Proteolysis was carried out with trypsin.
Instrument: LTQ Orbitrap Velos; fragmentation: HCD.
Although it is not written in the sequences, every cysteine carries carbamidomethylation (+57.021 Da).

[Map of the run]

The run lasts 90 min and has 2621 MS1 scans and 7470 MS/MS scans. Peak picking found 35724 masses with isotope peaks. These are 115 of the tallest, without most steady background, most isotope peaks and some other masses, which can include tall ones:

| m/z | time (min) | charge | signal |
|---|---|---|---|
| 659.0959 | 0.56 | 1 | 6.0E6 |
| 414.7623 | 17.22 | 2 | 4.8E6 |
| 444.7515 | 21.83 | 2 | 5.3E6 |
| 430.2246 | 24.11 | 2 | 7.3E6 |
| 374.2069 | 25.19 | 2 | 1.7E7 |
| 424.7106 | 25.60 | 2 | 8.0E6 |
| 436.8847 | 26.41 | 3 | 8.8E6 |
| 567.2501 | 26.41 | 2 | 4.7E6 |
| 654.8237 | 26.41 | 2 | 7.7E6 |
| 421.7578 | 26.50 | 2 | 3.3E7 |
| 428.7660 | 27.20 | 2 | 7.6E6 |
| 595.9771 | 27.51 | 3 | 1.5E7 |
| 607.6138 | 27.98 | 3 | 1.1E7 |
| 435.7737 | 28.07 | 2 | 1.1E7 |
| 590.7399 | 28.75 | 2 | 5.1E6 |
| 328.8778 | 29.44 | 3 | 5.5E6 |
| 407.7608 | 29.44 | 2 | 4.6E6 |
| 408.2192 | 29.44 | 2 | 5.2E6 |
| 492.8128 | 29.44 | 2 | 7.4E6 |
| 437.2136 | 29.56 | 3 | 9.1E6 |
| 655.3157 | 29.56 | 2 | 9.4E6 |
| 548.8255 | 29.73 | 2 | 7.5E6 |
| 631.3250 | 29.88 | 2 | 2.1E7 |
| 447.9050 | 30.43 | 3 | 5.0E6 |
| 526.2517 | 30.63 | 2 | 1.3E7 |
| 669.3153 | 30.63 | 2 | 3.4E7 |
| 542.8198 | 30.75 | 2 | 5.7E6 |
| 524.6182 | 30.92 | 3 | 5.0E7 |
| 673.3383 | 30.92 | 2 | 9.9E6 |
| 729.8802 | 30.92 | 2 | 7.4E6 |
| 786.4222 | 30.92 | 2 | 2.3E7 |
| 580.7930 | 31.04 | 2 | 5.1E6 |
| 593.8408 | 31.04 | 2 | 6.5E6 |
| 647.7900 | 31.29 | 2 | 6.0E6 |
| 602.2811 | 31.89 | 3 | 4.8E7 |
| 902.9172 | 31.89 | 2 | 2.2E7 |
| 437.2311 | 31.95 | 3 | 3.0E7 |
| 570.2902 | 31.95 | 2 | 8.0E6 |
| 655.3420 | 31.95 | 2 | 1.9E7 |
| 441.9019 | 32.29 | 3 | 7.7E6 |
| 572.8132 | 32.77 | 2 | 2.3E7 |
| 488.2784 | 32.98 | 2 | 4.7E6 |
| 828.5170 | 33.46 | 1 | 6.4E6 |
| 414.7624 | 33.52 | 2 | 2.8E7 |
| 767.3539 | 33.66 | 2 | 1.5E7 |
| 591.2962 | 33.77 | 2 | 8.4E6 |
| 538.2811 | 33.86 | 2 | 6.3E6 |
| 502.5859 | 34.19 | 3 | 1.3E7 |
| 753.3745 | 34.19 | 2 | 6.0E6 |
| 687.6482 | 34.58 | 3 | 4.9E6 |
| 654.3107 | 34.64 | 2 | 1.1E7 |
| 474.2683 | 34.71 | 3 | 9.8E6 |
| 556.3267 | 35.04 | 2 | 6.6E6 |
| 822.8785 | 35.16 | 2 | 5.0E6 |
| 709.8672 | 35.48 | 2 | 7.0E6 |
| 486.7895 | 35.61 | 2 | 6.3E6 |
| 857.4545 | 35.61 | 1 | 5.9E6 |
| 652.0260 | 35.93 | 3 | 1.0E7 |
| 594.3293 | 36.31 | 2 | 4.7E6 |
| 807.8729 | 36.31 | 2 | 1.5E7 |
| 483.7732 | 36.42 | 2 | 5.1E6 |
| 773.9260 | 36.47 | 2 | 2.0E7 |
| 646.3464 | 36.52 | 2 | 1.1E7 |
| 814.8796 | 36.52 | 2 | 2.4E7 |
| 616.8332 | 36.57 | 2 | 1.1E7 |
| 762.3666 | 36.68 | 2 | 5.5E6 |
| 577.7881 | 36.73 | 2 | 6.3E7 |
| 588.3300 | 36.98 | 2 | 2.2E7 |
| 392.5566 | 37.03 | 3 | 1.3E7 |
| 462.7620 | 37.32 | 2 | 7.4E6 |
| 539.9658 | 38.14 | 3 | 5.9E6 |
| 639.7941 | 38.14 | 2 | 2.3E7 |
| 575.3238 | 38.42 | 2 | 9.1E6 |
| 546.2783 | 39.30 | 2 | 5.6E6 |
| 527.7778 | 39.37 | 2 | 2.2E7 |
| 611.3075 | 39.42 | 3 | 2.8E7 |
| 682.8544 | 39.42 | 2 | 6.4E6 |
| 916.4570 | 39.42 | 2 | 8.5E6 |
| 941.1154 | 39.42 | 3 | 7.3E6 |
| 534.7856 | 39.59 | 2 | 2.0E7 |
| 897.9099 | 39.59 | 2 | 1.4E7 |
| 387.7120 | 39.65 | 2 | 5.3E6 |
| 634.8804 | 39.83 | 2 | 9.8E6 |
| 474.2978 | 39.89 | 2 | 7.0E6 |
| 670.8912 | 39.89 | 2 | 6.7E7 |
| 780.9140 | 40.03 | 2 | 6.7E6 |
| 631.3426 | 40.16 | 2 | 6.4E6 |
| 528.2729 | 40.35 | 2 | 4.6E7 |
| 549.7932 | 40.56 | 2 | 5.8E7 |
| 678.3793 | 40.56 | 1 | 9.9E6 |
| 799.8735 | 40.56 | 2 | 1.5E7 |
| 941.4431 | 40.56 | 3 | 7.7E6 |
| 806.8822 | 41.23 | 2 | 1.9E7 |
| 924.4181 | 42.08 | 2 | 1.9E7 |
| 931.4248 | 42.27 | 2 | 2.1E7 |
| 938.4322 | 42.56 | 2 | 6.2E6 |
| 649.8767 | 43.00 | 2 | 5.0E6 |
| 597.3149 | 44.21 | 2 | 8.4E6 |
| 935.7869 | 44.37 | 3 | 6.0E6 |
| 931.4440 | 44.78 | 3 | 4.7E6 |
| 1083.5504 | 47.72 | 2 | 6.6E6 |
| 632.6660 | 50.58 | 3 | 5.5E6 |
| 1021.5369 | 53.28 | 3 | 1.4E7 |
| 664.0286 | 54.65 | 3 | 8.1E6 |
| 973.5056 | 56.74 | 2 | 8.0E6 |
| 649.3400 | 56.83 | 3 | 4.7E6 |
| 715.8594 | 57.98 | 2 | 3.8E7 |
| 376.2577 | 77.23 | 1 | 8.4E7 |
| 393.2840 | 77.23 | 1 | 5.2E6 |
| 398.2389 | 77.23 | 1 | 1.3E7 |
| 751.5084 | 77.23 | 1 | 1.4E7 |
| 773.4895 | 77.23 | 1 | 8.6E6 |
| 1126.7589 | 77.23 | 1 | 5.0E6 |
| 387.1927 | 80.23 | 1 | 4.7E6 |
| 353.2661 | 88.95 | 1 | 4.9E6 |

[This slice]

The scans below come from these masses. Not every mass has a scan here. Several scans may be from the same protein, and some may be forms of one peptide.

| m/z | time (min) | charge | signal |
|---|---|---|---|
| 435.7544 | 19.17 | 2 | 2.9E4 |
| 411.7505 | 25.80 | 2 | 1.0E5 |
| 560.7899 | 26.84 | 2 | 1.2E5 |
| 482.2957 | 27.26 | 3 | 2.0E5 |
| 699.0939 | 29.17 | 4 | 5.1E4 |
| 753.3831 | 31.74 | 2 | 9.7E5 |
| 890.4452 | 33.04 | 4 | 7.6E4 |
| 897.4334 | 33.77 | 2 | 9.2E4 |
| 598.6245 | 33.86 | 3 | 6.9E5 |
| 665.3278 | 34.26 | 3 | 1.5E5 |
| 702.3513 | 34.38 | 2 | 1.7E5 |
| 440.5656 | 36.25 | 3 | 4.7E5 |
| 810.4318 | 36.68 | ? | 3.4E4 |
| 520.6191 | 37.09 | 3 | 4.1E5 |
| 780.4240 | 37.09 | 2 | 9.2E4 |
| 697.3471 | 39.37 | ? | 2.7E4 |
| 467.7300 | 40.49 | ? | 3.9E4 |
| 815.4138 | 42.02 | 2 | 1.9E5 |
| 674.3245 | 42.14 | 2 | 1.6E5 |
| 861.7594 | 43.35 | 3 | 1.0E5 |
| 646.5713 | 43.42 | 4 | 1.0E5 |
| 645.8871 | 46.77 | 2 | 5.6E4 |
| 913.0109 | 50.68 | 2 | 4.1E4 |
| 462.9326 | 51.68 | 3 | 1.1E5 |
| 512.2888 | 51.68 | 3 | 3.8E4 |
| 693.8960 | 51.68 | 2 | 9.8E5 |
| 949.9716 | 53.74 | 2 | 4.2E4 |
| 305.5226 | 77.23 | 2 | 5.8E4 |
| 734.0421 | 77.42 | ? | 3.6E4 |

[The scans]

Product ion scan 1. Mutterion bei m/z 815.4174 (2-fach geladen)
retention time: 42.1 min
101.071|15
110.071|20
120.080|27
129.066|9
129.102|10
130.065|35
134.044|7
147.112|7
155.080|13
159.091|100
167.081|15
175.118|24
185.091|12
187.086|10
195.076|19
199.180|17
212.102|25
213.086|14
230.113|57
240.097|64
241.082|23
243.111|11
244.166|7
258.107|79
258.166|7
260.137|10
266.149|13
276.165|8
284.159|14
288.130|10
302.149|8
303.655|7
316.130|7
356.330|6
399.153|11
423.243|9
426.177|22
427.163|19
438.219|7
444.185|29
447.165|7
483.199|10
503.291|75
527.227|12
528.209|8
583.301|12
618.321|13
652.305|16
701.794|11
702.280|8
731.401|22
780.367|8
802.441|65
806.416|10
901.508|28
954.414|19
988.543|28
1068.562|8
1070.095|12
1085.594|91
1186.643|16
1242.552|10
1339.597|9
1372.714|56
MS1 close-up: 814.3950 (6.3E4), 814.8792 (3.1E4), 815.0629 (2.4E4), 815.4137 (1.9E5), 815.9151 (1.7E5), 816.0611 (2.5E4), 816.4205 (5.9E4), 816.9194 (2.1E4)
Peaks accounted for:
- a1, 101.071
- imm W, 159.091
- internal PS-H2O, 167.081
- y1, 175.118
- internal PS, 185.091
- a2, 230.113
- b2-H2O, 240.097
- b2-NH3, 241.082
- b2, 258.107
- internal PSV-H2O, 266.149
- y2, 276.165
- internal PSV, 284.159
- internal EW, 316.130
- b3-H2O, 426.177
- b3-NH3, 427.163
- b3, 444.185
- y4, 503.291
- b4-H2O, 527.227
- b4-NH3, 528.209
- y5, 618.321
- y6, 731.401
- y7, 802.441
- precursor-H2O 2+, 806.416
- y8, 901.508
- y9, 988.543
- y10-NH3, 1068.562
- y10, 1085.594
- y11, 1186.643
- y12, 1372.714
Peptide call: QEWTPSVALDLNTR
Estimated confidence: 99%

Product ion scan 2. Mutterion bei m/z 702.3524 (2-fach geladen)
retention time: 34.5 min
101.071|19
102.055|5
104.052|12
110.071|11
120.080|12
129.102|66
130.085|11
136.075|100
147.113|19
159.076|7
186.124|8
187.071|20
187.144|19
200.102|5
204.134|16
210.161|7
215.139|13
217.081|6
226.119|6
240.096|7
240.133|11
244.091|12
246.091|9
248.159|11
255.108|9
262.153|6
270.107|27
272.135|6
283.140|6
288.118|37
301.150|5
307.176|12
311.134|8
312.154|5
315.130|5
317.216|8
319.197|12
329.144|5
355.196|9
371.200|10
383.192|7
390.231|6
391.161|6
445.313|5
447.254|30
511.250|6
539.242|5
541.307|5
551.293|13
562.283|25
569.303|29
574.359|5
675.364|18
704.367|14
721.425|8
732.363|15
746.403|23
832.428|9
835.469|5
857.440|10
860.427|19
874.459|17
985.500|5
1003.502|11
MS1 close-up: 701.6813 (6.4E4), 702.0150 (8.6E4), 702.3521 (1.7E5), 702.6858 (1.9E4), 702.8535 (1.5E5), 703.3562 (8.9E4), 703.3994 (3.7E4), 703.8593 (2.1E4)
Peaks accounted for:
- imm Q, 101.071
- imm E, 102.055
- y1-H2O, 129.102
- y1-NH3, 130.085
- y1, 147.113
- a2, 159.076
- b2, 187.071
- internal GAA, 200.102
- internal DGA, 244.091
- y2, 248.159
- b3-H2O, 270.107
- b3, 288.118
- internal GAAT, 301.150
- internal EQA-H2O, 311.134
- internal DGAA, 315.130
- y3, 319.197
- internal EQA, 329.144
- b4-H2O, 383.192
- y4, 390.231
- y5, 447.254
- y6, 562.283
- y7, 675.364
- y8, 746.403
- y9-NH3, 857.440
- y9, 874.459
- y10-H2O, 985.500
- y10, 1003.502
Peptide call: ADTLEQAIDGAATK
Estimated confidence: 99%
Looks chimeric with: DRVPTYQYNMNFEKLGK (3+), giving y2 204.134, b2 272.135, y3 317.216, b3 371.200, y4 445.313, b5 569.303, y6 721.425, b6 732.363, y7 835.469, b7 860.427

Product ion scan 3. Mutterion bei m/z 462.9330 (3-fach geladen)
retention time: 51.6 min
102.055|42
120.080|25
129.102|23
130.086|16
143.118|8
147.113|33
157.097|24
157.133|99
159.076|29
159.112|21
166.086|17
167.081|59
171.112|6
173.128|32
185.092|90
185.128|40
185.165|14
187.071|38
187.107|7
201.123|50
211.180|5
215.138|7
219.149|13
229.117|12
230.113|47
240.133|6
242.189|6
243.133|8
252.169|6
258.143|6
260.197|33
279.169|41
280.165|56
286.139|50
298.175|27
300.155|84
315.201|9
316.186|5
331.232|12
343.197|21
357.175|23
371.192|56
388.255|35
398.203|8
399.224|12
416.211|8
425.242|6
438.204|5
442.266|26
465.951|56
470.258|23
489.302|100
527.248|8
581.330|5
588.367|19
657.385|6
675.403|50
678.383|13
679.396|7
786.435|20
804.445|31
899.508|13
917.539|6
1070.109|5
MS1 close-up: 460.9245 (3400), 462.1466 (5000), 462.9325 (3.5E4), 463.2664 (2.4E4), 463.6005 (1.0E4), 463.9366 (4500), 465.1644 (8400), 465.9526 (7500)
Peaks accounted for:
- imm E, 102.055
- y1-H2O, 129.102
- y1-NH3, 130.086
- internal AV-CO, 143.118
- y1, 147.113
- a2, 157.133
- internal TG, 159.076
- internal SV-CO, 159.112
- internal AV, 171.112
- internal VT-CO, 173.128
- b2, 185.128
- internal DA, 187.071
- internal SV, 187.107
- internal VT, 201.123
- internal IE-CO, 215.138
- internal LD, 229.117
- internal TGA, 230.113
- internal VTG-H2O, 240.133
- internal IE, 243.133
- internal VTG, 258.143
- y2, 260.197
- internal DAV, 286.139
- b3, 300.155
- y3, 331.232
- a4, 343.197
- b4, 371.192
- y4, 388.255
- internal LDAV, 399.224
- a5, 442.266
- b5, 470.258
- y5, 489.302
- y6, 588.367
- y7-H2O, 657.385
- y7, 675.403
- y8-H2O, 786.435
- y8, 804.445
Peptide call: ALDAVIESVTGALK
Estimated confidence: 99%

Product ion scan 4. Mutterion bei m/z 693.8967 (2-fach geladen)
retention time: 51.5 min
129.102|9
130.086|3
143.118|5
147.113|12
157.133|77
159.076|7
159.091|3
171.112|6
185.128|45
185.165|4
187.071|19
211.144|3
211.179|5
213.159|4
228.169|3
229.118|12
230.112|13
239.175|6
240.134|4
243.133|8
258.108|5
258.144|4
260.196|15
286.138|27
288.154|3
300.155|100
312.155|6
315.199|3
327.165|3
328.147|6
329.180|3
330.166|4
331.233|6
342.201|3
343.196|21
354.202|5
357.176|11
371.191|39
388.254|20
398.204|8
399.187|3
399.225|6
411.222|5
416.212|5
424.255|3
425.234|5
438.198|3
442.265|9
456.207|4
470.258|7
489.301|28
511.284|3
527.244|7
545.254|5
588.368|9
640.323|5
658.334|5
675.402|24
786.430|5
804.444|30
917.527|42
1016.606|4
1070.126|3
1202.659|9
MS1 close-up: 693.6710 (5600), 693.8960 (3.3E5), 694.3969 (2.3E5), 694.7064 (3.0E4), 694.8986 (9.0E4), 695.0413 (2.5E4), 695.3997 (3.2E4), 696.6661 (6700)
The same neutral mass as scan 3, in a different charge state and at about the same time. Recurring here: that scan's y1, y2, y3, y4, y5, y6, y7 and y8.
Peaks accounted for:
- y1-H2O, 129.102
- y1-NH3, 130.086
- internal AV-CO, 143.118
- y1, 147.113
- a2, 157.133
- internal TG, 159.076
- internal AV, 171.112
- b2, 185.128
- internal VI-CO, 185.165
- internal DA, 187.071
- internal VI, 213.159
- internal LD, 229.118
- internal TGA, 230.112
- internal VTG-H2O, 240.134
- internal IE, 243.133
- internal VTG, 258.144
- y2, 260.196
- internal DAV, 286.138
- internal SVT, 288.154
- b3, 300.155
- internal IES-H2O, 312.155
- internal VTGA, 329.180
- internal IES, 330.166
- y3, 331.233
- internal VIE, 342.201
- a4, 343.196
- b4, 371.191
- y4, 388.254
- internal LDAV, 399.225
- a5, 442.265
- b5, 470.258
- y5, 489.301
- y6, 588.368
- y7, 675.402
- y8-H2O, 786.430
- y8, 804.444
- y9, 917.527
- y12, 1202.659
Peptide call: ALDAVIESVTGALK
Estimated confidence: 99%

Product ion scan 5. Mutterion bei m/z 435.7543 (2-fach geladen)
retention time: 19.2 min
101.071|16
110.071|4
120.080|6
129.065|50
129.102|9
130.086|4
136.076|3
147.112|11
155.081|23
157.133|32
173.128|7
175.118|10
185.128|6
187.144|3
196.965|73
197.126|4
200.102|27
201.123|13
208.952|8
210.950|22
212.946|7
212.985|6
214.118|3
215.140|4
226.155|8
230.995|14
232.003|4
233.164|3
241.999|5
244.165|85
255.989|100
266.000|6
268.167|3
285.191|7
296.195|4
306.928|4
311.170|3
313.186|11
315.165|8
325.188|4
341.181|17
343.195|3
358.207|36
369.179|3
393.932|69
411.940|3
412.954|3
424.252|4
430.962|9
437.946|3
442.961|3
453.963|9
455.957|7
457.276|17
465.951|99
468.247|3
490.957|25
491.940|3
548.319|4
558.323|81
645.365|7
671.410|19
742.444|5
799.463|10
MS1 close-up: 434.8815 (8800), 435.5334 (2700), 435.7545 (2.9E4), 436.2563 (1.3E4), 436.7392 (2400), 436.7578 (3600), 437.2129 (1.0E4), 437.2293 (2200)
Peaks accounted for:
- a2, 101.071
- b2, 129.065
- y1-H2O, 129.102
- y1-NH3, 130.086
- y1, 147.112
- b3, 200.102
- y2-H2O, 226.155
- y2, 244.165
- a4, 285.191
- internal VNP, 311.170
- b4, 313.186
- internal TVN, 315.165
- y3-NH3, 341.181
- internal GAIT, 343.195
- y3, 358.207
- y4, 457.276
- y5, 558.323
- y6, 671.410
- y7, 742.444
- y8, 799.463
Peptide call: AGAITVNPK
Estimated confidence: 99%

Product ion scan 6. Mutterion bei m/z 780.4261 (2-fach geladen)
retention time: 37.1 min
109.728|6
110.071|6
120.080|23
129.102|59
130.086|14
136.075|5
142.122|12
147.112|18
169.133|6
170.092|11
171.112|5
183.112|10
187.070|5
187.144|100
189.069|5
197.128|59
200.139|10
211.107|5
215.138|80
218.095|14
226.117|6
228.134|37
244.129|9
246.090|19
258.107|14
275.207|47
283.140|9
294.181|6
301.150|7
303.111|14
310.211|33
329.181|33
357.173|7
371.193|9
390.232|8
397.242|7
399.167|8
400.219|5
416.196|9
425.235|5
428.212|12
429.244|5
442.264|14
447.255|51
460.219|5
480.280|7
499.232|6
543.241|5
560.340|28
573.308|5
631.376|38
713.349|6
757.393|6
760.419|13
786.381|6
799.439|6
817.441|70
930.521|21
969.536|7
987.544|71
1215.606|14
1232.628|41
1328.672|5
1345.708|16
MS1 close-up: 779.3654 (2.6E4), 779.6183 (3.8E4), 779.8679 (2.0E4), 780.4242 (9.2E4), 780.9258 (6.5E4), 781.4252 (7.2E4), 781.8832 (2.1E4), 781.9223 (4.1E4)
Peaks accounted for: nothing assigned
Peptide call: unknown

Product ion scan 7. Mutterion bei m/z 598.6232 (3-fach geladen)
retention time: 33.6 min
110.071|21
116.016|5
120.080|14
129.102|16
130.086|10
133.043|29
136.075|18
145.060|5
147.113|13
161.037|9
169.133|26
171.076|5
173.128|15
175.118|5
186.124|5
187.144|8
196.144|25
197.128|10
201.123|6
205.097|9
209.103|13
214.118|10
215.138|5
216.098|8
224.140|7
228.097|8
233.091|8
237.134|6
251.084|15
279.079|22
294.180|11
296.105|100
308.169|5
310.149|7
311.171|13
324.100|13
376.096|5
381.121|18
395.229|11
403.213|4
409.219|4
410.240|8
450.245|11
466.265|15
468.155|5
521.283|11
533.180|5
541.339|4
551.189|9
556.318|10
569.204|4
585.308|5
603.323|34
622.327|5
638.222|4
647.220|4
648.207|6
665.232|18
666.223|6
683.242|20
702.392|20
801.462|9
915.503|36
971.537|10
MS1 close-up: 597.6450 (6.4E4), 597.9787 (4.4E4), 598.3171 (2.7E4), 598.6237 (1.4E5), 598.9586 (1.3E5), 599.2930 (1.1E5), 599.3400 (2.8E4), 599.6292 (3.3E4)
Peaks accounted for:
- imm H, 110.071
- imm F, 120.080
- y1-H2O, 129.102
- y1-NH3, 130.086
- a1, 133.043
- imm Y, 136.075
- internal GS, 145.060
- y1, 147.113
- internal PV-CO, 169.133
- internal VN-CO, 186.124
- internal PV, 197.128
- internal HA, 209.103
- internal VN, 214.118
- internal TN, 216.098
- internal VH, 237.134
- y2, 294.180
- a2, 296.105
- internal VHA, 308.169
- internal HAT, 310.149
- internal NPV, 311.171
- b2, 324.100
- b3, 381.121
- y3, 395.229
- internal VHAT, 409.219
- internal PVNV, 410.240
- internal NVVH, 450.245
- y4, 466.265
- b4, 468.155
- b5-H2O, 551.189
- y10 2+, 556.318
- b5, 569.204
- y5-H2O, 585.308
- y5, 603.323
- b6-H2O, 665.232
- b6-NH3, 666.223
- b6, 683.242
- y6, 702.392
- y7, 801.462
- y8, 915.503
Peptide call: CYGSTNPVNVVHATFK
Estimated confidence: 99%

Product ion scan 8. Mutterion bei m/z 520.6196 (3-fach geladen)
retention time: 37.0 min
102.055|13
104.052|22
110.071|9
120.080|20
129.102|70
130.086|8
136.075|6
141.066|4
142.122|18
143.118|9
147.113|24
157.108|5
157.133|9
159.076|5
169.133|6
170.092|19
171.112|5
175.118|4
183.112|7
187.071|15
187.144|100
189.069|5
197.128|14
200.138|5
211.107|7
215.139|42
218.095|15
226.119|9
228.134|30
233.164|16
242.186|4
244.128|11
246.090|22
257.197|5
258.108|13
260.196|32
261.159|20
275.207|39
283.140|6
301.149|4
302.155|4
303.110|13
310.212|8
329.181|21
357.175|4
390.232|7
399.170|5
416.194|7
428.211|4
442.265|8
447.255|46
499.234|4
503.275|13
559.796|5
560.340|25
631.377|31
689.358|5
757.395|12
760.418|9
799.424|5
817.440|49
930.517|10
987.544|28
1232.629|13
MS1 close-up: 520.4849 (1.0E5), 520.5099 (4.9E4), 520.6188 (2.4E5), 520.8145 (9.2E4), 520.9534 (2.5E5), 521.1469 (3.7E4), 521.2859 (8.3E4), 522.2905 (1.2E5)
Peaks accounted for: nothing assigned
Peptide call: not identified

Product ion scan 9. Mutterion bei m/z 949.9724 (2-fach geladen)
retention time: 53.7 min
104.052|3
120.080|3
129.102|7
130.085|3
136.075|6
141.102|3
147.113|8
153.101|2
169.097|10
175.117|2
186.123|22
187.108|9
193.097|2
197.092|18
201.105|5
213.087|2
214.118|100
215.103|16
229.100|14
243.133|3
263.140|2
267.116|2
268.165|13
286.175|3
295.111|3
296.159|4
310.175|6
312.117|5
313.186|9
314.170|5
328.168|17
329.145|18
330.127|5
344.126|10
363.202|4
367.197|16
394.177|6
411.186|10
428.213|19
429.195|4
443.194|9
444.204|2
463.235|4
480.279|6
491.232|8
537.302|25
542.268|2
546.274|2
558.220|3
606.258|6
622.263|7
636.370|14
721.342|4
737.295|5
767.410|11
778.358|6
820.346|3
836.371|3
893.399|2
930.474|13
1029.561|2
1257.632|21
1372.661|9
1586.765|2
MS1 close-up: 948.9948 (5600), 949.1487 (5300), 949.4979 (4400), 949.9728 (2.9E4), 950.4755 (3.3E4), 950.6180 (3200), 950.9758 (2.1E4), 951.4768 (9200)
Peaks accounted for:
- imm M, 104.052
- y1-H2O, 129.102
- y1-NH3, 130.085
- imm Y, 136.075
- y1, 147.113
- a2, 186.123
- internal VD-CO, 187.108
- b2-NH3, 197.092
- internal PM-CO, 201.105
- internal DP, 213.087
- b2, 214.118
- internal VD, 215.103
- internal PM, 229.100
- internal VY, 263.140
- internal YM-CO, 267.116
- internal YM, 295.111
- b3-NH3, 296.159
- y2, 310.175
- b3, 313.186
- internal VDV, 314.170
- internal PMV, 328.168
- internal NVD, 329.145
- internal DVD, 330.127
- internal DPM, 344.126
- y3, 367.197
- internal MVY, 394.177
- b4-NH3, 411.186
- b4, 428.213
- internal VDVD, 429.195
- internal VDPM, 443.194
- y4, 480.279
- internal PMVY, 491.232
- y5, 537.302
- y6, 636.370
- internal PMVYMV, 721.342
- y7, 767.410
- y8, 930.474
- y11, 1257.632
- y12, 1372.661
- y14, 1586.765
Peptide call: VNVDVDPMVYMVGIGYK
Estimated confidence: 99%

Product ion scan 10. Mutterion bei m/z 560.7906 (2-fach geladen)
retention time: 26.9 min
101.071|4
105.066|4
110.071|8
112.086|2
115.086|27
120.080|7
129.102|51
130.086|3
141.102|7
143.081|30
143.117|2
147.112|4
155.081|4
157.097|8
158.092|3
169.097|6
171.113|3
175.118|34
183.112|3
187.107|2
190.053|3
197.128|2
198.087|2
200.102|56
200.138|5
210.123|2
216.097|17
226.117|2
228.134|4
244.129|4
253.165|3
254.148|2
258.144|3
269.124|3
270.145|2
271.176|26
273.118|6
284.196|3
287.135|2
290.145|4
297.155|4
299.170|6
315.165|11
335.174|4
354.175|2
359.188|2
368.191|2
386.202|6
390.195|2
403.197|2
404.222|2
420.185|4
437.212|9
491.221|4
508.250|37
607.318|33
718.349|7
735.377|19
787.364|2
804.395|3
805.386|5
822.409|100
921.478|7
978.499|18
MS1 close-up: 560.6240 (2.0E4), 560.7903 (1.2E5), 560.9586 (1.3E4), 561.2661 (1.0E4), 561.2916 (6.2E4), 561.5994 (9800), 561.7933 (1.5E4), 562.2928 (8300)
Peaks accounted for:
- imm Q, 101.071
- imm R-NH3, 112.086
- a2, 115.086
- imm F, 120.080
- internal GV-CO, 129.102
- b2, 143.081
- internal VA-CO, 143.117
- internal GV, 157.097
- y1-NH3, 158.092
- internal VS-H2O, 169.097
- internal VA, 171.113
- y1, 175.118
- internal VS, 187.107
- internal SQ-H2O, 198.087
- b3, 200.102
- internal QV-CO, 200.138
- internal SQ, 216.097
- internal GVS-H2O, 226.117
- internal QV, 228.134
- internal GVS, 244.129
- a4, 271.176
- y2-NH3, 273.118
- y2, 290.145
- internal VSQ-H2O, 297.155
- b4, 299.170
- internal VSQ, 315.165
- y6-H2O 2+, 359.188
- y6 2+, 368.191
- b5, 386.202
- y7-NH3 2+, 403.197
- y3-NH3, 420.185
- y3, 437.212
- y4-NH3, 491.221
- y4, 508.250
- y5, 607.318
- y6-NH3, 718.349
- y6, 735.377
- y7-H2O, 804.395
- y7-NH3, 805.386
- y7, 822.409
- y8, 921.478
- y9, 978.499
Peptide call: AAGVSQVAFDR
Estimated confidence: 99%

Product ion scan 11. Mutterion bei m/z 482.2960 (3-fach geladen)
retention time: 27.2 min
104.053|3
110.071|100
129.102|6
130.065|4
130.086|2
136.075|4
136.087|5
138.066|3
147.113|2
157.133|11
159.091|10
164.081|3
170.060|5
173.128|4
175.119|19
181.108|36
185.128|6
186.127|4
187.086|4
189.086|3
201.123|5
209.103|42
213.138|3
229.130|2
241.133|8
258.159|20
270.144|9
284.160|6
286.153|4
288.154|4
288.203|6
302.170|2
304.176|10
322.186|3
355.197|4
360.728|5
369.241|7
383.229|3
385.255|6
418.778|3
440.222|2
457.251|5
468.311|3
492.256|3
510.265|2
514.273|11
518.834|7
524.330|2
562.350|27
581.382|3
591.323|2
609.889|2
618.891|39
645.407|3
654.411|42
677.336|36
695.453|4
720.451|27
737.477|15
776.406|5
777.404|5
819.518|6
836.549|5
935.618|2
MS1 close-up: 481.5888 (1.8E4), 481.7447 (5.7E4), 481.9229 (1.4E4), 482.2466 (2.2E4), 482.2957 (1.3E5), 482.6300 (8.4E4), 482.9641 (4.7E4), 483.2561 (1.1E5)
Peaks accounted for:
- imm H, 110.071
- internal AI-CO, 157.133
- internal IS-CO, 173.128
- y1, 175.119
- a2, 181.108
- internal AI, 185.128
- internal ST, 189.086
- internal IS, 201.123
- b2, 209.103
- internal STV-H2O, 270.144
- internal IST-H2O, 284.160
- internal STV, 288.154
- y2, 288.203
- internal IST, 302.170
- b3-H2O, 304.176
- b3, 322.186
- y6-NH3 2+, 360.728
- y6 2+, 369.241
- y3, 385.255
- y7 2+, 418.778
- y8 2+, 468.311
- b5-H2O, 492.256
- b5, 510.265
- y9 2+, 518.834
- y4-NH3, 524.330
- y10 2+, 562.350
- b6-H2O, 591.323
- y11-H2O 2+, 609.889
- y11 2+, 618.891
- y12-H2O 2+, 645.407
- y12 2+, 654.411
- y6-NH3, 720.451
- y6, 737.477
- y7-NH3, 819.518
- y7, 836.549
- y8, 935.618
Peptide call: HAISTVVPVRPIR
Estimated confidence: 99%

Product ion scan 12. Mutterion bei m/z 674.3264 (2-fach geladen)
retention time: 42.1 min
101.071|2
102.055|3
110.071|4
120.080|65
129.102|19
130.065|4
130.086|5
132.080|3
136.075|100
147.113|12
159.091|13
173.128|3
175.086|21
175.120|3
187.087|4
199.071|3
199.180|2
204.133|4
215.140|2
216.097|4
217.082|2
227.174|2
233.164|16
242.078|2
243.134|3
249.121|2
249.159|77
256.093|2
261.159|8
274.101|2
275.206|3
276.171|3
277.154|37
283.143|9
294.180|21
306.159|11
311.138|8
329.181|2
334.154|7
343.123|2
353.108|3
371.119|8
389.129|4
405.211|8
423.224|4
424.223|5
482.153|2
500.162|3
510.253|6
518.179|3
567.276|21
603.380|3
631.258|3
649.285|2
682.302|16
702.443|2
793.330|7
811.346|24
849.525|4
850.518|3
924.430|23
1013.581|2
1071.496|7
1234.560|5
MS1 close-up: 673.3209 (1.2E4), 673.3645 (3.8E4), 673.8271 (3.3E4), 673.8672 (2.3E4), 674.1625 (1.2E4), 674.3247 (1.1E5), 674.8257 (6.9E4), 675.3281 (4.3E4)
Peaks accounted for:
- imm E, 102.055
- imm F, 120.080
- y1-H2O, 129.102
- y1-NH3, 130.086
- imm Y, 136.075
- y1, 147.113
- internal SE-H2O, 199.071
- internal LE-CO, 215.140
- internal SE, 217.082
- internal FL-CO, 233.164
- internal LE, 243.134
- a2, 249.159
- internal GSE-H2O, 256.093
- internal FL, 261.159
- internal GSE, 274.101
- y2-H2O, 276.171
- b2, 277.154
- internal YF-CO, 283.143
- y2, 294.180
- internal YF, 311.138
- internal EDGS, 389.129
- y3-H2O, 405.211
- y3, 423.224
- b3, 424.223
- y4, 510.253
- y5, 567.276
- y6, 682.302
- y7-H2O, 793.330
- y7, 811.346
- y8, 924.430
- y9, 1071.496
- y10, 1234.560
Peptide call: LYFLEDGSEFK
Estimated confidence: 99%

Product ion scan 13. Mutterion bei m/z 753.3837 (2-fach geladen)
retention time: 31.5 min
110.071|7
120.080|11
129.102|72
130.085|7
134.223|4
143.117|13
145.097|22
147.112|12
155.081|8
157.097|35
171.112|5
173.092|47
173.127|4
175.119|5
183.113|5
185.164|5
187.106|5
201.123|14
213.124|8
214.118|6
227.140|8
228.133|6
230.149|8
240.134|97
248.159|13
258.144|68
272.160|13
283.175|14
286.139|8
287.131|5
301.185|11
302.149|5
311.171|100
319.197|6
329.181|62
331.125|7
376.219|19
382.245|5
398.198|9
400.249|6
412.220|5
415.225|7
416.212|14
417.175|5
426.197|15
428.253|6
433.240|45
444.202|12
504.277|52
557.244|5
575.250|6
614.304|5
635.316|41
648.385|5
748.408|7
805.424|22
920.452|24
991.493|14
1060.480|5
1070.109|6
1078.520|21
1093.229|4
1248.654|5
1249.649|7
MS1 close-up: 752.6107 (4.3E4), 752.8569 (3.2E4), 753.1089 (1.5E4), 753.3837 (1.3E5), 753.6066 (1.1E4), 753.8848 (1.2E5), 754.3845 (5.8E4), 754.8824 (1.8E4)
Peaks accounted for:
- a2, 129.102
- y1-NH3, 130.085
- internal AV-CO, 143.117
- internal TA-CO, 145.097
- y1, 147.112
- internal TA-H2O, 155.081
- b2, 157.097
- internal AV, 171.112
- internal TA, 173.092
- internal VT-CO, 173.127
- internal VT-H2O, 183.113
- internal VS, 187.106
- internal VT, 201.123
- a3, 230.149
- b3-H2O, 240.134
- y2, 248.159
- b3, 258.144
- internal VTA, 272.160
- internal DGL, 286.139
- y3-H2O, 301.185
- b4-H2O, 311.171
- y3, 319.197
- b4, 329.181
- internal SADG, 331.125
- y4, 376.219
- y5-H2O, 415.225
- y5-NH3, 416.212
- b5, 428.253
- y5, 433.240
- y6, 504.277
- y7, 635.316
- y8, 748.408
- y9, 805.424
- y10, 920.452
- y11, 991.493
- y12, 1078.520
Peptide call: GVTAVSADGLMAGGATK
Estimated confidence: 99%

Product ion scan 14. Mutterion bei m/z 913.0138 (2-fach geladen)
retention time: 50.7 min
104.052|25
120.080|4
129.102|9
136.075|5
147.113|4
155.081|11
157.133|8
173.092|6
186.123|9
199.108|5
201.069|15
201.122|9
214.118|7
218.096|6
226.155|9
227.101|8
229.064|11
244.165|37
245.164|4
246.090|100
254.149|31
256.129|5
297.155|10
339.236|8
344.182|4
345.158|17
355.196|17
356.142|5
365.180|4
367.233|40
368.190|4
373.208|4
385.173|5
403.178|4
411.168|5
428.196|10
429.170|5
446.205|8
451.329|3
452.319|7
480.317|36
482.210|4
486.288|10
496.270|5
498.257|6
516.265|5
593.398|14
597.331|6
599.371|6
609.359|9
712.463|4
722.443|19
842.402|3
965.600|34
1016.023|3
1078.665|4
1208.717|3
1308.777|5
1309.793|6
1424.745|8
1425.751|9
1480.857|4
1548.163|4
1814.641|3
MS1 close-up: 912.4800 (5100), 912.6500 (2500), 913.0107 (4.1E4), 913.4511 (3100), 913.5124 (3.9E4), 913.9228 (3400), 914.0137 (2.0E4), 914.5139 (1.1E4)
Peaks accounted for:
- imm M, 104.052
- y1-H2O, 129.102
- y1, 147.113
- internal PG, 155.081
- internal TA, 173.092
- internal NV-CO, 186.123
- internal EP-CO, 199.108
- internal VT, 201.122
- internal NV, 214.118
- a2, 218.096
- y2-H2O, 226.155
- internal EP, 227.101
- b2-NH3, 229.064
- y2, 244.165
- b2, 246.090
- internal PGV, 254.149
- internal TEL, 344.182
- b3, 345.158
- y3-H2O, 355.196
- internal LPGV, 367.233
- y3, 373.208
- internal TATE, 403.178
- b4-H2O, 428.196
- b4, 446.205
- internal PGVLI, 480.317
- y4, 486.288
- internal PGVLII, 593.398
- y5, 599.371
- y6, 712.463
- b8-H2O, 842.402
- y9, 965.600
- y12, 1308.777
- y14, 1480.857
Peptide call: MNVTATELPGVLIIEPK
Estimated confidence: 99%

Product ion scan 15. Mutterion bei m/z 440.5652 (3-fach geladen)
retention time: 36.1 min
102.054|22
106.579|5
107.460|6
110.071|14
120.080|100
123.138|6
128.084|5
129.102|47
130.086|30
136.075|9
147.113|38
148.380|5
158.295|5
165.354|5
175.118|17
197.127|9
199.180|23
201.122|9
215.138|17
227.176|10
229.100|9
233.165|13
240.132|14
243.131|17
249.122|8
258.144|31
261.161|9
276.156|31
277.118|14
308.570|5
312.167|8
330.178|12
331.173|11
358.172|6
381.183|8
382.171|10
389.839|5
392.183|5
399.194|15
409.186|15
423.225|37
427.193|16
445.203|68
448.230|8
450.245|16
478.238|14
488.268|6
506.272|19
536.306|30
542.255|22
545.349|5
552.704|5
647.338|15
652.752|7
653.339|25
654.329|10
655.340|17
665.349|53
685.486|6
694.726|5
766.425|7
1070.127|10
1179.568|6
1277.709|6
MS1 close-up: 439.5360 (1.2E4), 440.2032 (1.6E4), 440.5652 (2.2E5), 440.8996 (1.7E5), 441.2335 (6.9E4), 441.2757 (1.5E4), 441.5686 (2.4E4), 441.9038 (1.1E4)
Peaks accounted for:
- imm E, 102.054
- imm F, 120.080
- y1-H2O, 129.102
- y1-NH3, 130.086
- y1, 147.113
- internal LE-CO, 215.138
- internal IF-CO, 233.165
- internal LE, 243.131
- internal FE-CO, 249.122
- y2-H2O, 258.144
- internal IF, 261.161
- y2, 276.156
- internal FE, 277.118
- b3-H2O, 312.167
- b3, 330.178
- y3, 423.225
- b4-H2O, 427.193
- b4, 445.203
- y4, 536.306
- b5, 542.255
- y5-H2O, 647.338
- b6, 655.340
- y5, 665.349
Peptide call: KNSDPLEIFEK
Estimated confidence: 99%

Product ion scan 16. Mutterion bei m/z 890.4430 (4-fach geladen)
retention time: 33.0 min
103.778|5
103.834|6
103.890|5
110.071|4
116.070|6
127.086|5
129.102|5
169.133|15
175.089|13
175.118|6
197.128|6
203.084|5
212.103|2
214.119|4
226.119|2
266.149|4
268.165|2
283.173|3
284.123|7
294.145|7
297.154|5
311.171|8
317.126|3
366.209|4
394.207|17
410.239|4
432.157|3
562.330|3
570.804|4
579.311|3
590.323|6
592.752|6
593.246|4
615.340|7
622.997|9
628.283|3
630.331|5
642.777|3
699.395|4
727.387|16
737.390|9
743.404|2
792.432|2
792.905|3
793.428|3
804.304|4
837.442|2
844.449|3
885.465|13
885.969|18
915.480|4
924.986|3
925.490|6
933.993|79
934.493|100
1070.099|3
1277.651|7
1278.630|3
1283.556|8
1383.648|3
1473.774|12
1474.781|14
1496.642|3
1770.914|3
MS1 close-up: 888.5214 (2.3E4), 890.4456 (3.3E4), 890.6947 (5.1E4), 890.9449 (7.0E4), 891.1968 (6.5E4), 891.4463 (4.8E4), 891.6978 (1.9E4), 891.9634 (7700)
Peaks accounted for:
- imm H, 110.071
- internal PV-CO, 169.133
- a2, 175.089
- y1, 175.118
- internal PV, 197.128
- b2, 203.084
- internal NP, 212.103
- internal VN, 214.119
- internal QP, 226.119
- internal PPA, 266.149
- internal PAD, 284.123
- internal PAQ, 297.154
- internal VNP, 311.171
- b3, 317.126
- internal PPAQ, 394.207
- internal PVVN, 410.239
- b4, 432.157
- y10 2+, 570.804
- internal PADPVV, 579.311
- internal PVPPAQ, 590.323
- b11 2+, 592.752
- y5, 615.340
- y17 3+, 622.997
- y11-H2O 2+, 630.331
- y13 2+, 737.390
- y6, 743.404
- y22 3+, 792.432
- y14-NH3 2+, 792.905
- b7, 804.304
- y7, 844.449
- y16 2+, 885.465
- y16 2+ iso1, 885.969
- y8, 915.480
- y17-H2O 2+, 924.986
- y17-NH3 2+, 925.490
- y17 2+, 933.993
- y17 2+ iso1, 934.493
- y11, 1277.651
- b12, 1283.556
- y13, 1473.774
- y13 iso1, 1474.781
- b14, 1496.642
Peptide call: AMNDDEKPADPVVNPVPPAQPVHPQATQPITER
Estimated confidence: 99%

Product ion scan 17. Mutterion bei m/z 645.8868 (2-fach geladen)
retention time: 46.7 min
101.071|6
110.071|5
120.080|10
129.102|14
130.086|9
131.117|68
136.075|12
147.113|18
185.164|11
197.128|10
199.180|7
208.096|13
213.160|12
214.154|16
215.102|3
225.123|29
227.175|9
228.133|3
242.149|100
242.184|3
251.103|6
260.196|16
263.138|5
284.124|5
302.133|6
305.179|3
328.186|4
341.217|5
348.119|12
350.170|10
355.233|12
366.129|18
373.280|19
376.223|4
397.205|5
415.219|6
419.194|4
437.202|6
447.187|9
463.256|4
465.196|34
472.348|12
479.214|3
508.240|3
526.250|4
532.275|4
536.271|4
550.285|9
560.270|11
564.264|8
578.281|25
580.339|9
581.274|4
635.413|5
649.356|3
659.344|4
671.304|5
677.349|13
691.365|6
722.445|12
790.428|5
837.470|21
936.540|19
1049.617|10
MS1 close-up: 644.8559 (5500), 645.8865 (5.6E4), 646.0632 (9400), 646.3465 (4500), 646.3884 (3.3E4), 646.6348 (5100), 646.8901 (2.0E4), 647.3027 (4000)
Peaks accounted for:
- imm Q, 101.071
- y1-H2O, 129.102
- y1-NH3, 130.086
- imm Y, 136.075
- y1, 147.113
- internal LV-CO, 185.164
- internal LL-CO, 199.180
- internal LV, 213.160
- a2, 214.154
- internal VD, 215.102
- b2-NH3, 225.123
- internal LL, 227.175
- b2, 242.149
- y2-H2O, 242.184
- internal SY, 251.103
- y2, 260.196
- internal YV, 263.138
- internal VDS-H2O, 284.124
- internal VDS, 302.133
- internal LVD, 328.186
- internal QLV, 341.217
- internal DSY-H2O, 348.119
- internal SYV, 350.170
- b3, 355.233
- internal DSY, 366.129
- y3, 373.280
- internal YVL, 376.223
- internal LVDS, 415.219
- internal SYVL, 463.256
- internal VDSY, 465.196
- y4, 472.348
- y10-H2O 2+, 580.339
- y5, 635.413
- y6, 722.445
- y7, 837.470
- y8, 936.540
- y9, 1049.617
Peptide call: LQLVDSYVLLK
Estimated confidence: 99%

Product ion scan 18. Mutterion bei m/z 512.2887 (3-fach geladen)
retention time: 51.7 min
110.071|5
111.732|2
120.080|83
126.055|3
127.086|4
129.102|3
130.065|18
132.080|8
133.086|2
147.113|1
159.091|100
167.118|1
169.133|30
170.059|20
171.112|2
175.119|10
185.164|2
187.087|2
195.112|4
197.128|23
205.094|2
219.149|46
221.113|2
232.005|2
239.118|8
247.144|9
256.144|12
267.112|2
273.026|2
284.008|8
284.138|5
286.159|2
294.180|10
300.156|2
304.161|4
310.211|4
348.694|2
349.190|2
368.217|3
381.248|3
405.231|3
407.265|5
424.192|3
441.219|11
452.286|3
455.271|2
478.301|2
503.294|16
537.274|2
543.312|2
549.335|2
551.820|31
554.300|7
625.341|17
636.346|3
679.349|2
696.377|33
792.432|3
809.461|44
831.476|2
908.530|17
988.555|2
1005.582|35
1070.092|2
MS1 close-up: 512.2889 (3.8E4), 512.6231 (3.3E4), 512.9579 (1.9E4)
Peaks accounted for:
- imm H, 110.071
- imm F, 120.080
- imm W, 159.091
- internal PP-CO, 167.118
- internal PV-CO, 169.133
- y1, 175.119
- internal PP, 195.112
- internal PV, 197.128
- a2, 219.149
- y3 2+, 221.113
- b2, 247.144
- internal WP-CO, 256.144
- internal WP, 284.138
- internal PPV, 294.180
- y2, 304.161
- internal PVI, 310.211
- y6 2+, 348.694
- y10 3+, 368.217
- internal PVIA, 381.248
- y7 2+, 405.231
- internal PPVI, 407.265
- y3-NH3, 424.192
- y3, 441.219
- internal PVIAA, 452.286
- internal PPVIA, 478.301
- y9 2+, 503.294
- y4-NH3, 537.274
- y10-NH3 2+, 543.312
- internal PPVIAA, 549.335
- y10 2+, 551.820
- y4, 554.300
- y5, 625.341
- y11-NH3 2+, 636.346
- y6-NH3, 679.349
- y6, 696.377
- y7-NH3, 792.432
- y7, 809.461
- y8, 908.530
- y9-NH3, 988.555
- y9, 1005.582
Peptide call: FVWPPVIAALHER
Estimated confidence: 99%

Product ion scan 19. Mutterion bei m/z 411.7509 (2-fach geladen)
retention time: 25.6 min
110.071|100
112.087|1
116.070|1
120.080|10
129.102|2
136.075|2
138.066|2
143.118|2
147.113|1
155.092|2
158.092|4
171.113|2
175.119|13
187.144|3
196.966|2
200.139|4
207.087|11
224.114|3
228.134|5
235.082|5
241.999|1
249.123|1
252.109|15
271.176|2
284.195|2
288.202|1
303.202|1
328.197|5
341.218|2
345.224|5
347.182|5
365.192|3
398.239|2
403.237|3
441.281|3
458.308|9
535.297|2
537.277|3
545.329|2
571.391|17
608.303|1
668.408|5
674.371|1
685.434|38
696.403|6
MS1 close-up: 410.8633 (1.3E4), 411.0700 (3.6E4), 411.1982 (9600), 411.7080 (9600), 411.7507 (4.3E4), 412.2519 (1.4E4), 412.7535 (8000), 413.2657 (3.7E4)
Peaks accounted for:
- imm H, 110.071
- imm R-NH3, 112.087
- internal LG-CO, 143.118
- y1-NH3, 158.092
- internal LG, 171.113
- y1, 175.119
- internal NL-CO, 200.139
- a2, 224.114
- internal NL, 228.134
- b2-NH3, 235.082
- b2, 252.109
- y2-NH3, 271.176
- internal LLG, 284.195
- y2, 288.202
- y3-NH3, 328.197
- internal NLL, 341.218
- y3, 345.224
- b3-H2O, 347.182
- b3, 365.192
- internal NLLG, 398.239
- precursor-NH3 2+, 403.237
- y4-NH3, 441.281
- y4, 458.308
- b5, 535.297
- y5, 571.391
- y6-NH3, 668.408
- y6, 685.434
Peptide call: HNLLGIR
Estimated confidence: 99%

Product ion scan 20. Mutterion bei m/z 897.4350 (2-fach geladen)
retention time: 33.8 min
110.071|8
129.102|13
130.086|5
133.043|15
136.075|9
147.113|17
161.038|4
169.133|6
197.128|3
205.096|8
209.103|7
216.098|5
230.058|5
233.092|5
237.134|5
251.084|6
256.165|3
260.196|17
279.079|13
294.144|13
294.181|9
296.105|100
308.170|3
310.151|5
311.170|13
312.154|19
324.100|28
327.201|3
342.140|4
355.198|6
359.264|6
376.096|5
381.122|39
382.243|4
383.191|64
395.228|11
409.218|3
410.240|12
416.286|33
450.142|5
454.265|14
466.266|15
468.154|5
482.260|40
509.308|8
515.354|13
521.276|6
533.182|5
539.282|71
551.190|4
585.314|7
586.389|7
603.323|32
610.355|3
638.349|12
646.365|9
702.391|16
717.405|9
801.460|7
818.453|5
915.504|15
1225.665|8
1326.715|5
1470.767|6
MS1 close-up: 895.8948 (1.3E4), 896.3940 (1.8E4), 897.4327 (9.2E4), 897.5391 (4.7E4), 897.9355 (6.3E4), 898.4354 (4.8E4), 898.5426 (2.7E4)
Same neutral mass as scan 7, in a different charge state and at about the same time. Recurring here: scan 7's y1, y2, y3, y4, y5, y6, y7 and y8.
Peaks accounted for:
- imm H, 110.071
- y1-H2O, 129.102
- y1-NH3, 130.086
- a1, 133.043
- imm Y, 136.075
- y1, 147.113
- internal PV-CO, 169.133
- internal PV, 197.128
- internal HA, 209.103
- internal TN, 216.098
- internal VH, 237.134
- y2, 294.181
- a2, 296.105
- internal VHA, 308.170
- internal HAT, 310.151
- internal NPV, 311.170
- b2, 324.100
- b3, 381.122
- y3, 395.228
- internal VHAT, 409.218
- internal PVNV, 410.240
- b4-H2O, 450.142
- y4, 466.266
- b4, 468.154
- internal PVNVV, 509.308
- b5-H2O, 551.190
- y5-H2O, 585.314
- y5, 603.323
- internal PVNVVH, 646.365
- y6, 702.391
- y7, 801.460
- y8, 915.504
- y11, 1225.665
- y12, 1326.715
- y14, 1470.767
Peptide call: CYGSTNPVNVVHATFK
Estimated confidence: 99%

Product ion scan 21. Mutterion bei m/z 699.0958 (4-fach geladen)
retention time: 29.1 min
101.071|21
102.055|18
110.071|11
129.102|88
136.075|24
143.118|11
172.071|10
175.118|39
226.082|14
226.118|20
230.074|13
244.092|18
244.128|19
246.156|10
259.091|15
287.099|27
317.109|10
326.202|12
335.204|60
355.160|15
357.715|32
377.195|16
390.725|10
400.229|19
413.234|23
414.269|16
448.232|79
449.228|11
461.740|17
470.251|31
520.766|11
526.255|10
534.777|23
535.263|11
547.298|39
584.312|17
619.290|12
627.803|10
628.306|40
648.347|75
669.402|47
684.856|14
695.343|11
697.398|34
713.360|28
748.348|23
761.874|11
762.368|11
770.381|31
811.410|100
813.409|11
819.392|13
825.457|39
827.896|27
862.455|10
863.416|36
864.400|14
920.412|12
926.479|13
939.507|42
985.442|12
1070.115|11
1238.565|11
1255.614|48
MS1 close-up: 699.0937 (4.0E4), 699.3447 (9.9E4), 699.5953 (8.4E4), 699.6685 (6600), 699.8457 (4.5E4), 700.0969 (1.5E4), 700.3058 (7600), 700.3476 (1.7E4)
Peaks accounted for:
- imm Q, 101.071
- imm E, 102.055
- imm Y, 136.075
- internal NG, 172.071
- y1, 175.118
- internal NE-H2O, 226.082
- b2-H2O, 226.118
- internal DN, 230.074
- internal NE, 244.092
- b2, 244.128
- y2, 246.156
- internal DNG, 287.099
- internal SND, 317.109
- y3, 377.195
- b3, 400.229
- b7 2+, 413.234
- y4, 448.232
- b8-NH3 2+, 461.740
- b8 2+, 470.251
- b9-NH3 2+, 526.255
- b9 2+, 534.777
- y5, 547.298
- b5, 584.312
- b11-NH3 2+, 619.290
- b11 2+, 627.803
- y11 2+, 628.306
- y6, 648.347
- a6, 669.402
- y12 2+, 684.856
- b6, 697.398
- y13 2+, 713.360
- y14-NH3 2+, 761.874
- y14-NH3 2+ iso1, 762.368
- y14 2+, 770.381
- y7, 811.410
- b15 2+, 813.409
- y15-NH3 2+, 819.392
- b7, 825.457
- y15 2+, 827.896
- y16 2+, 863.416
- b8, 939.507
- y11-NH3, 1238.565
- y11, 1255.614
Peptide call: DKRPSIQNEADNGLSNDKYTVAMAR
Estimated confidence: 99%

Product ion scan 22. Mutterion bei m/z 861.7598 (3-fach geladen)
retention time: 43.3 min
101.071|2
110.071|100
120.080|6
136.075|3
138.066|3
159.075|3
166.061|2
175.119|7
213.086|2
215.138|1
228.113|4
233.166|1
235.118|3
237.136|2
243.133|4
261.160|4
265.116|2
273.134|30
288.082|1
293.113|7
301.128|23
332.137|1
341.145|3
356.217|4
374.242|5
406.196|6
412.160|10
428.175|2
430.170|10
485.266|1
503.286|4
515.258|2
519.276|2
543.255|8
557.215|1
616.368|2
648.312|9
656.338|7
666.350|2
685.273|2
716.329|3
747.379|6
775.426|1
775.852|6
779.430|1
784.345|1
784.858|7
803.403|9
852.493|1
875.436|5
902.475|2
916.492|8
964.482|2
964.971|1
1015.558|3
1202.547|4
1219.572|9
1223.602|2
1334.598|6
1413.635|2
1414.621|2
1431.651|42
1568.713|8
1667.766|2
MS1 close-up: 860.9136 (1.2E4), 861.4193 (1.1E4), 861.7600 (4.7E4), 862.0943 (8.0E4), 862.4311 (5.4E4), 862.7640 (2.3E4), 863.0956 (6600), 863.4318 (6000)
Peaks accounted for:
- imm Q, 101.071
- imm H, 110.071
- imm F, 120.080
- imm Y, 136.075
- y1, 175.119
- internal PD, 213.086
- internal EI-CO, 215.138
- internal IF-CO, 233.166
- internal HP, 235.118
- internal VH, 237.136
- internal EI, 243.133
- internal IF, 261.160
- internal YE-CO, 265.116
- a2, 273.134
- internal YE, 293.113
- b2, 301.128
- internal PDQ, 341.145
- internal EII, 356.217
- internal IIF, 374.242
- internal YEI, 406.196
- b3-H2O, 412.160
- internal PDQS, 428.175
- b3, 430.170
- internal EIIF, 503.286
- a4, 515.258
- internal YEII, 519.276
- b4, 543.255
- internal PDQSE, 557.215
- y6, 648.312
- b5, 656.338
- internal PDQSEQ, 685.273
- y13 2+, 716.329
- y7, 747.379
- y14-H2O 2+, 775.852
- y14 2+, 784.858
- b6, 803.403
- y8, 875.436
- b7, 916.492
- b8, 1015.558
- y11-NH3, 1202.547
- y11, 1219.572
- y21 2+, 1223.602
- y12, 1334.598
- y13-H2O, 1413.635
- y13-NH3, 1414.621
- y13, 1431.651
- y14, 1568.713
- y15, 1667.766
Peptide call: HYEIIFLVHPDQSEQVGGMVER
Estimated confidence: 99%

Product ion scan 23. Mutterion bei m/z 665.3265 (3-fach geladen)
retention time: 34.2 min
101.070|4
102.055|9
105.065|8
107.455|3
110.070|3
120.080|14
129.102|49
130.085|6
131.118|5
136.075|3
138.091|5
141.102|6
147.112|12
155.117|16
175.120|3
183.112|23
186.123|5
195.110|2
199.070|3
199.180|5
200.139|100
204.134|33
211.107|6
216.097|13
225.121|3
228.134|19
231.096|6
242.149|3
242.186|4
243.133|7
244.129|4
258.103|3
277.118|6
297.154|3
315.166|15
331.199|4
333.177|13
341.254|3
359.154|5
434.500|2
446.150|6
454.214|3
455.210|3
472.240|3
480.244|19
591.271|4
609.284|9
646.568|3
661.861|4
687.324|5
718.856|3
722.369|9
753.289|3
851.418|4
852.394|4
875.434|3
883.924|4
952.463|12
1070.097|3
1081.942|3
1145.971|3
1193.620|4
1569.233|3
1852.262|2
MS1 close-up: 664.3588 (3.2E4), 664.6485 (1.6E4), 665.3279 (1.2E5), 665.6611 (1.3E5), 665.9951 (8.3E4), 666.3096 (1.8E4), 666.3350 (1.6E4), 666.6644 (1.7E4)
Peaks accounted for:
- imm Q, 101.070
- imm E, 102.055
- imm F, 120.080
- y1-H2O, 129.102
- y1-NH3, 130.085
- y1, 147.112
- y2-H2O, 186.123
- a2, 200.139
- y2, 204.134
- b2-NH3, 211.107
- internal SQ, 216.097
- internal EL-H2O, 225.121
- b2, 228.134
- internal TE, 231.096
- internal LQ, 242.149
- internal KL, 242.186
- internal EL, 243.133
- internal DK, 244.129
- internal EF, 277.118
- b3-H2O, 297.154
- b3, 315.166
- y3, 333.177
- internal DDK, 359.154
- internal SQDD, 446.150
- internal DDKL, 472.240
- y4, 480.244
- y5-H2O, 591.271
- y5, 609.284
- y6, 722.369
- y7, 851.418
- y15 2+, 883.924
- y8, 952.463
Peptide call: NLSQDDKLQTELEFEGK
Estimated confidence: 99%

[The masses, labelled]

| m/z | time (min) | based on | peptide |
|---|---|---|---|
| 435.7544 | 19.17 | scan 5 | AGAITVNPK |
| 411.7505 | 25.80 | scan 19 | HNLLGIR |
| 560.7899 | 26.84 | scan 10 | AAGVSQVAFDR |
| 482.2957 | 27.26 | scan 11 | HAISTVVPVRPIR |
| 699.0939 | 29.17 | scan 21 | DKRPSIQNEADNGLSNDKYTVAMAR |
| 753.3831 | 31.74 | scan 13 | GVTAVSADGLMAGGATK |
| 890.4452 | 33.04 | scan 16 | AMNDDEKPADPVVNPVPPAQPVHPQATQPITER |
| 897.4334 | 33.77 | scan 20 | CYGSTNPVNVVHATFK |
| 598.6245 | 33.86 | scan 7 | CYGSTNPVNVVHATFK |
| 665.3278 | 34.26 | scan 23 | NLSQDDKLQTELEFEGK |
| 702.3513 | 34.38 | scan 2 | ADTLEQAIDGAATK |
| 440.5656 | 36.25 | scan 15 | KNSDPLEIFEK |
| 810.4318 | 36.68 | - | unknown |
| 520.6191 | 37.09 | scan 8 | unknown |
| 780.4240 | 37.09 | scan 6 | unknown |
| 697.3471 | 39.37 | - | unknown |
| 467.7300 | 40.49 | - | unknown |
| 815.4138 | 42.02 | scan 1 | QEWTPSVALDLNTR |
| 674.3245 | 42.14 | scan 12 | LYFLEDGSEFK |
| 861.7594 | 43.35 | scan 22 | HYEIIFLVHPDQSEQVGGMVER |
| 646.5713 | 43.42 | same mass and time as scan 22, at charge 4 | HYEIIFLVHPDQSEQVGGMVER |
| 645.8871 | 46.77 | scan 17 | LQLVDSYVLLK |
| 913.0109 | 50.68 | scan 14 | MNVTATELPGVLIIEPK |
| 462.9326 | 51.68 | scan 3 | ALDAVIESVTGALK |
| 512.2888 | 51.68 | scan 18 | FVWPPVIAALHER |
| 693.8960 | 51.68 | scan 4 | ALDAVIESVTGALK |
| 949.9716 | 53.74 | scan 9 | VNVDVDPMVYMVGIGYK |
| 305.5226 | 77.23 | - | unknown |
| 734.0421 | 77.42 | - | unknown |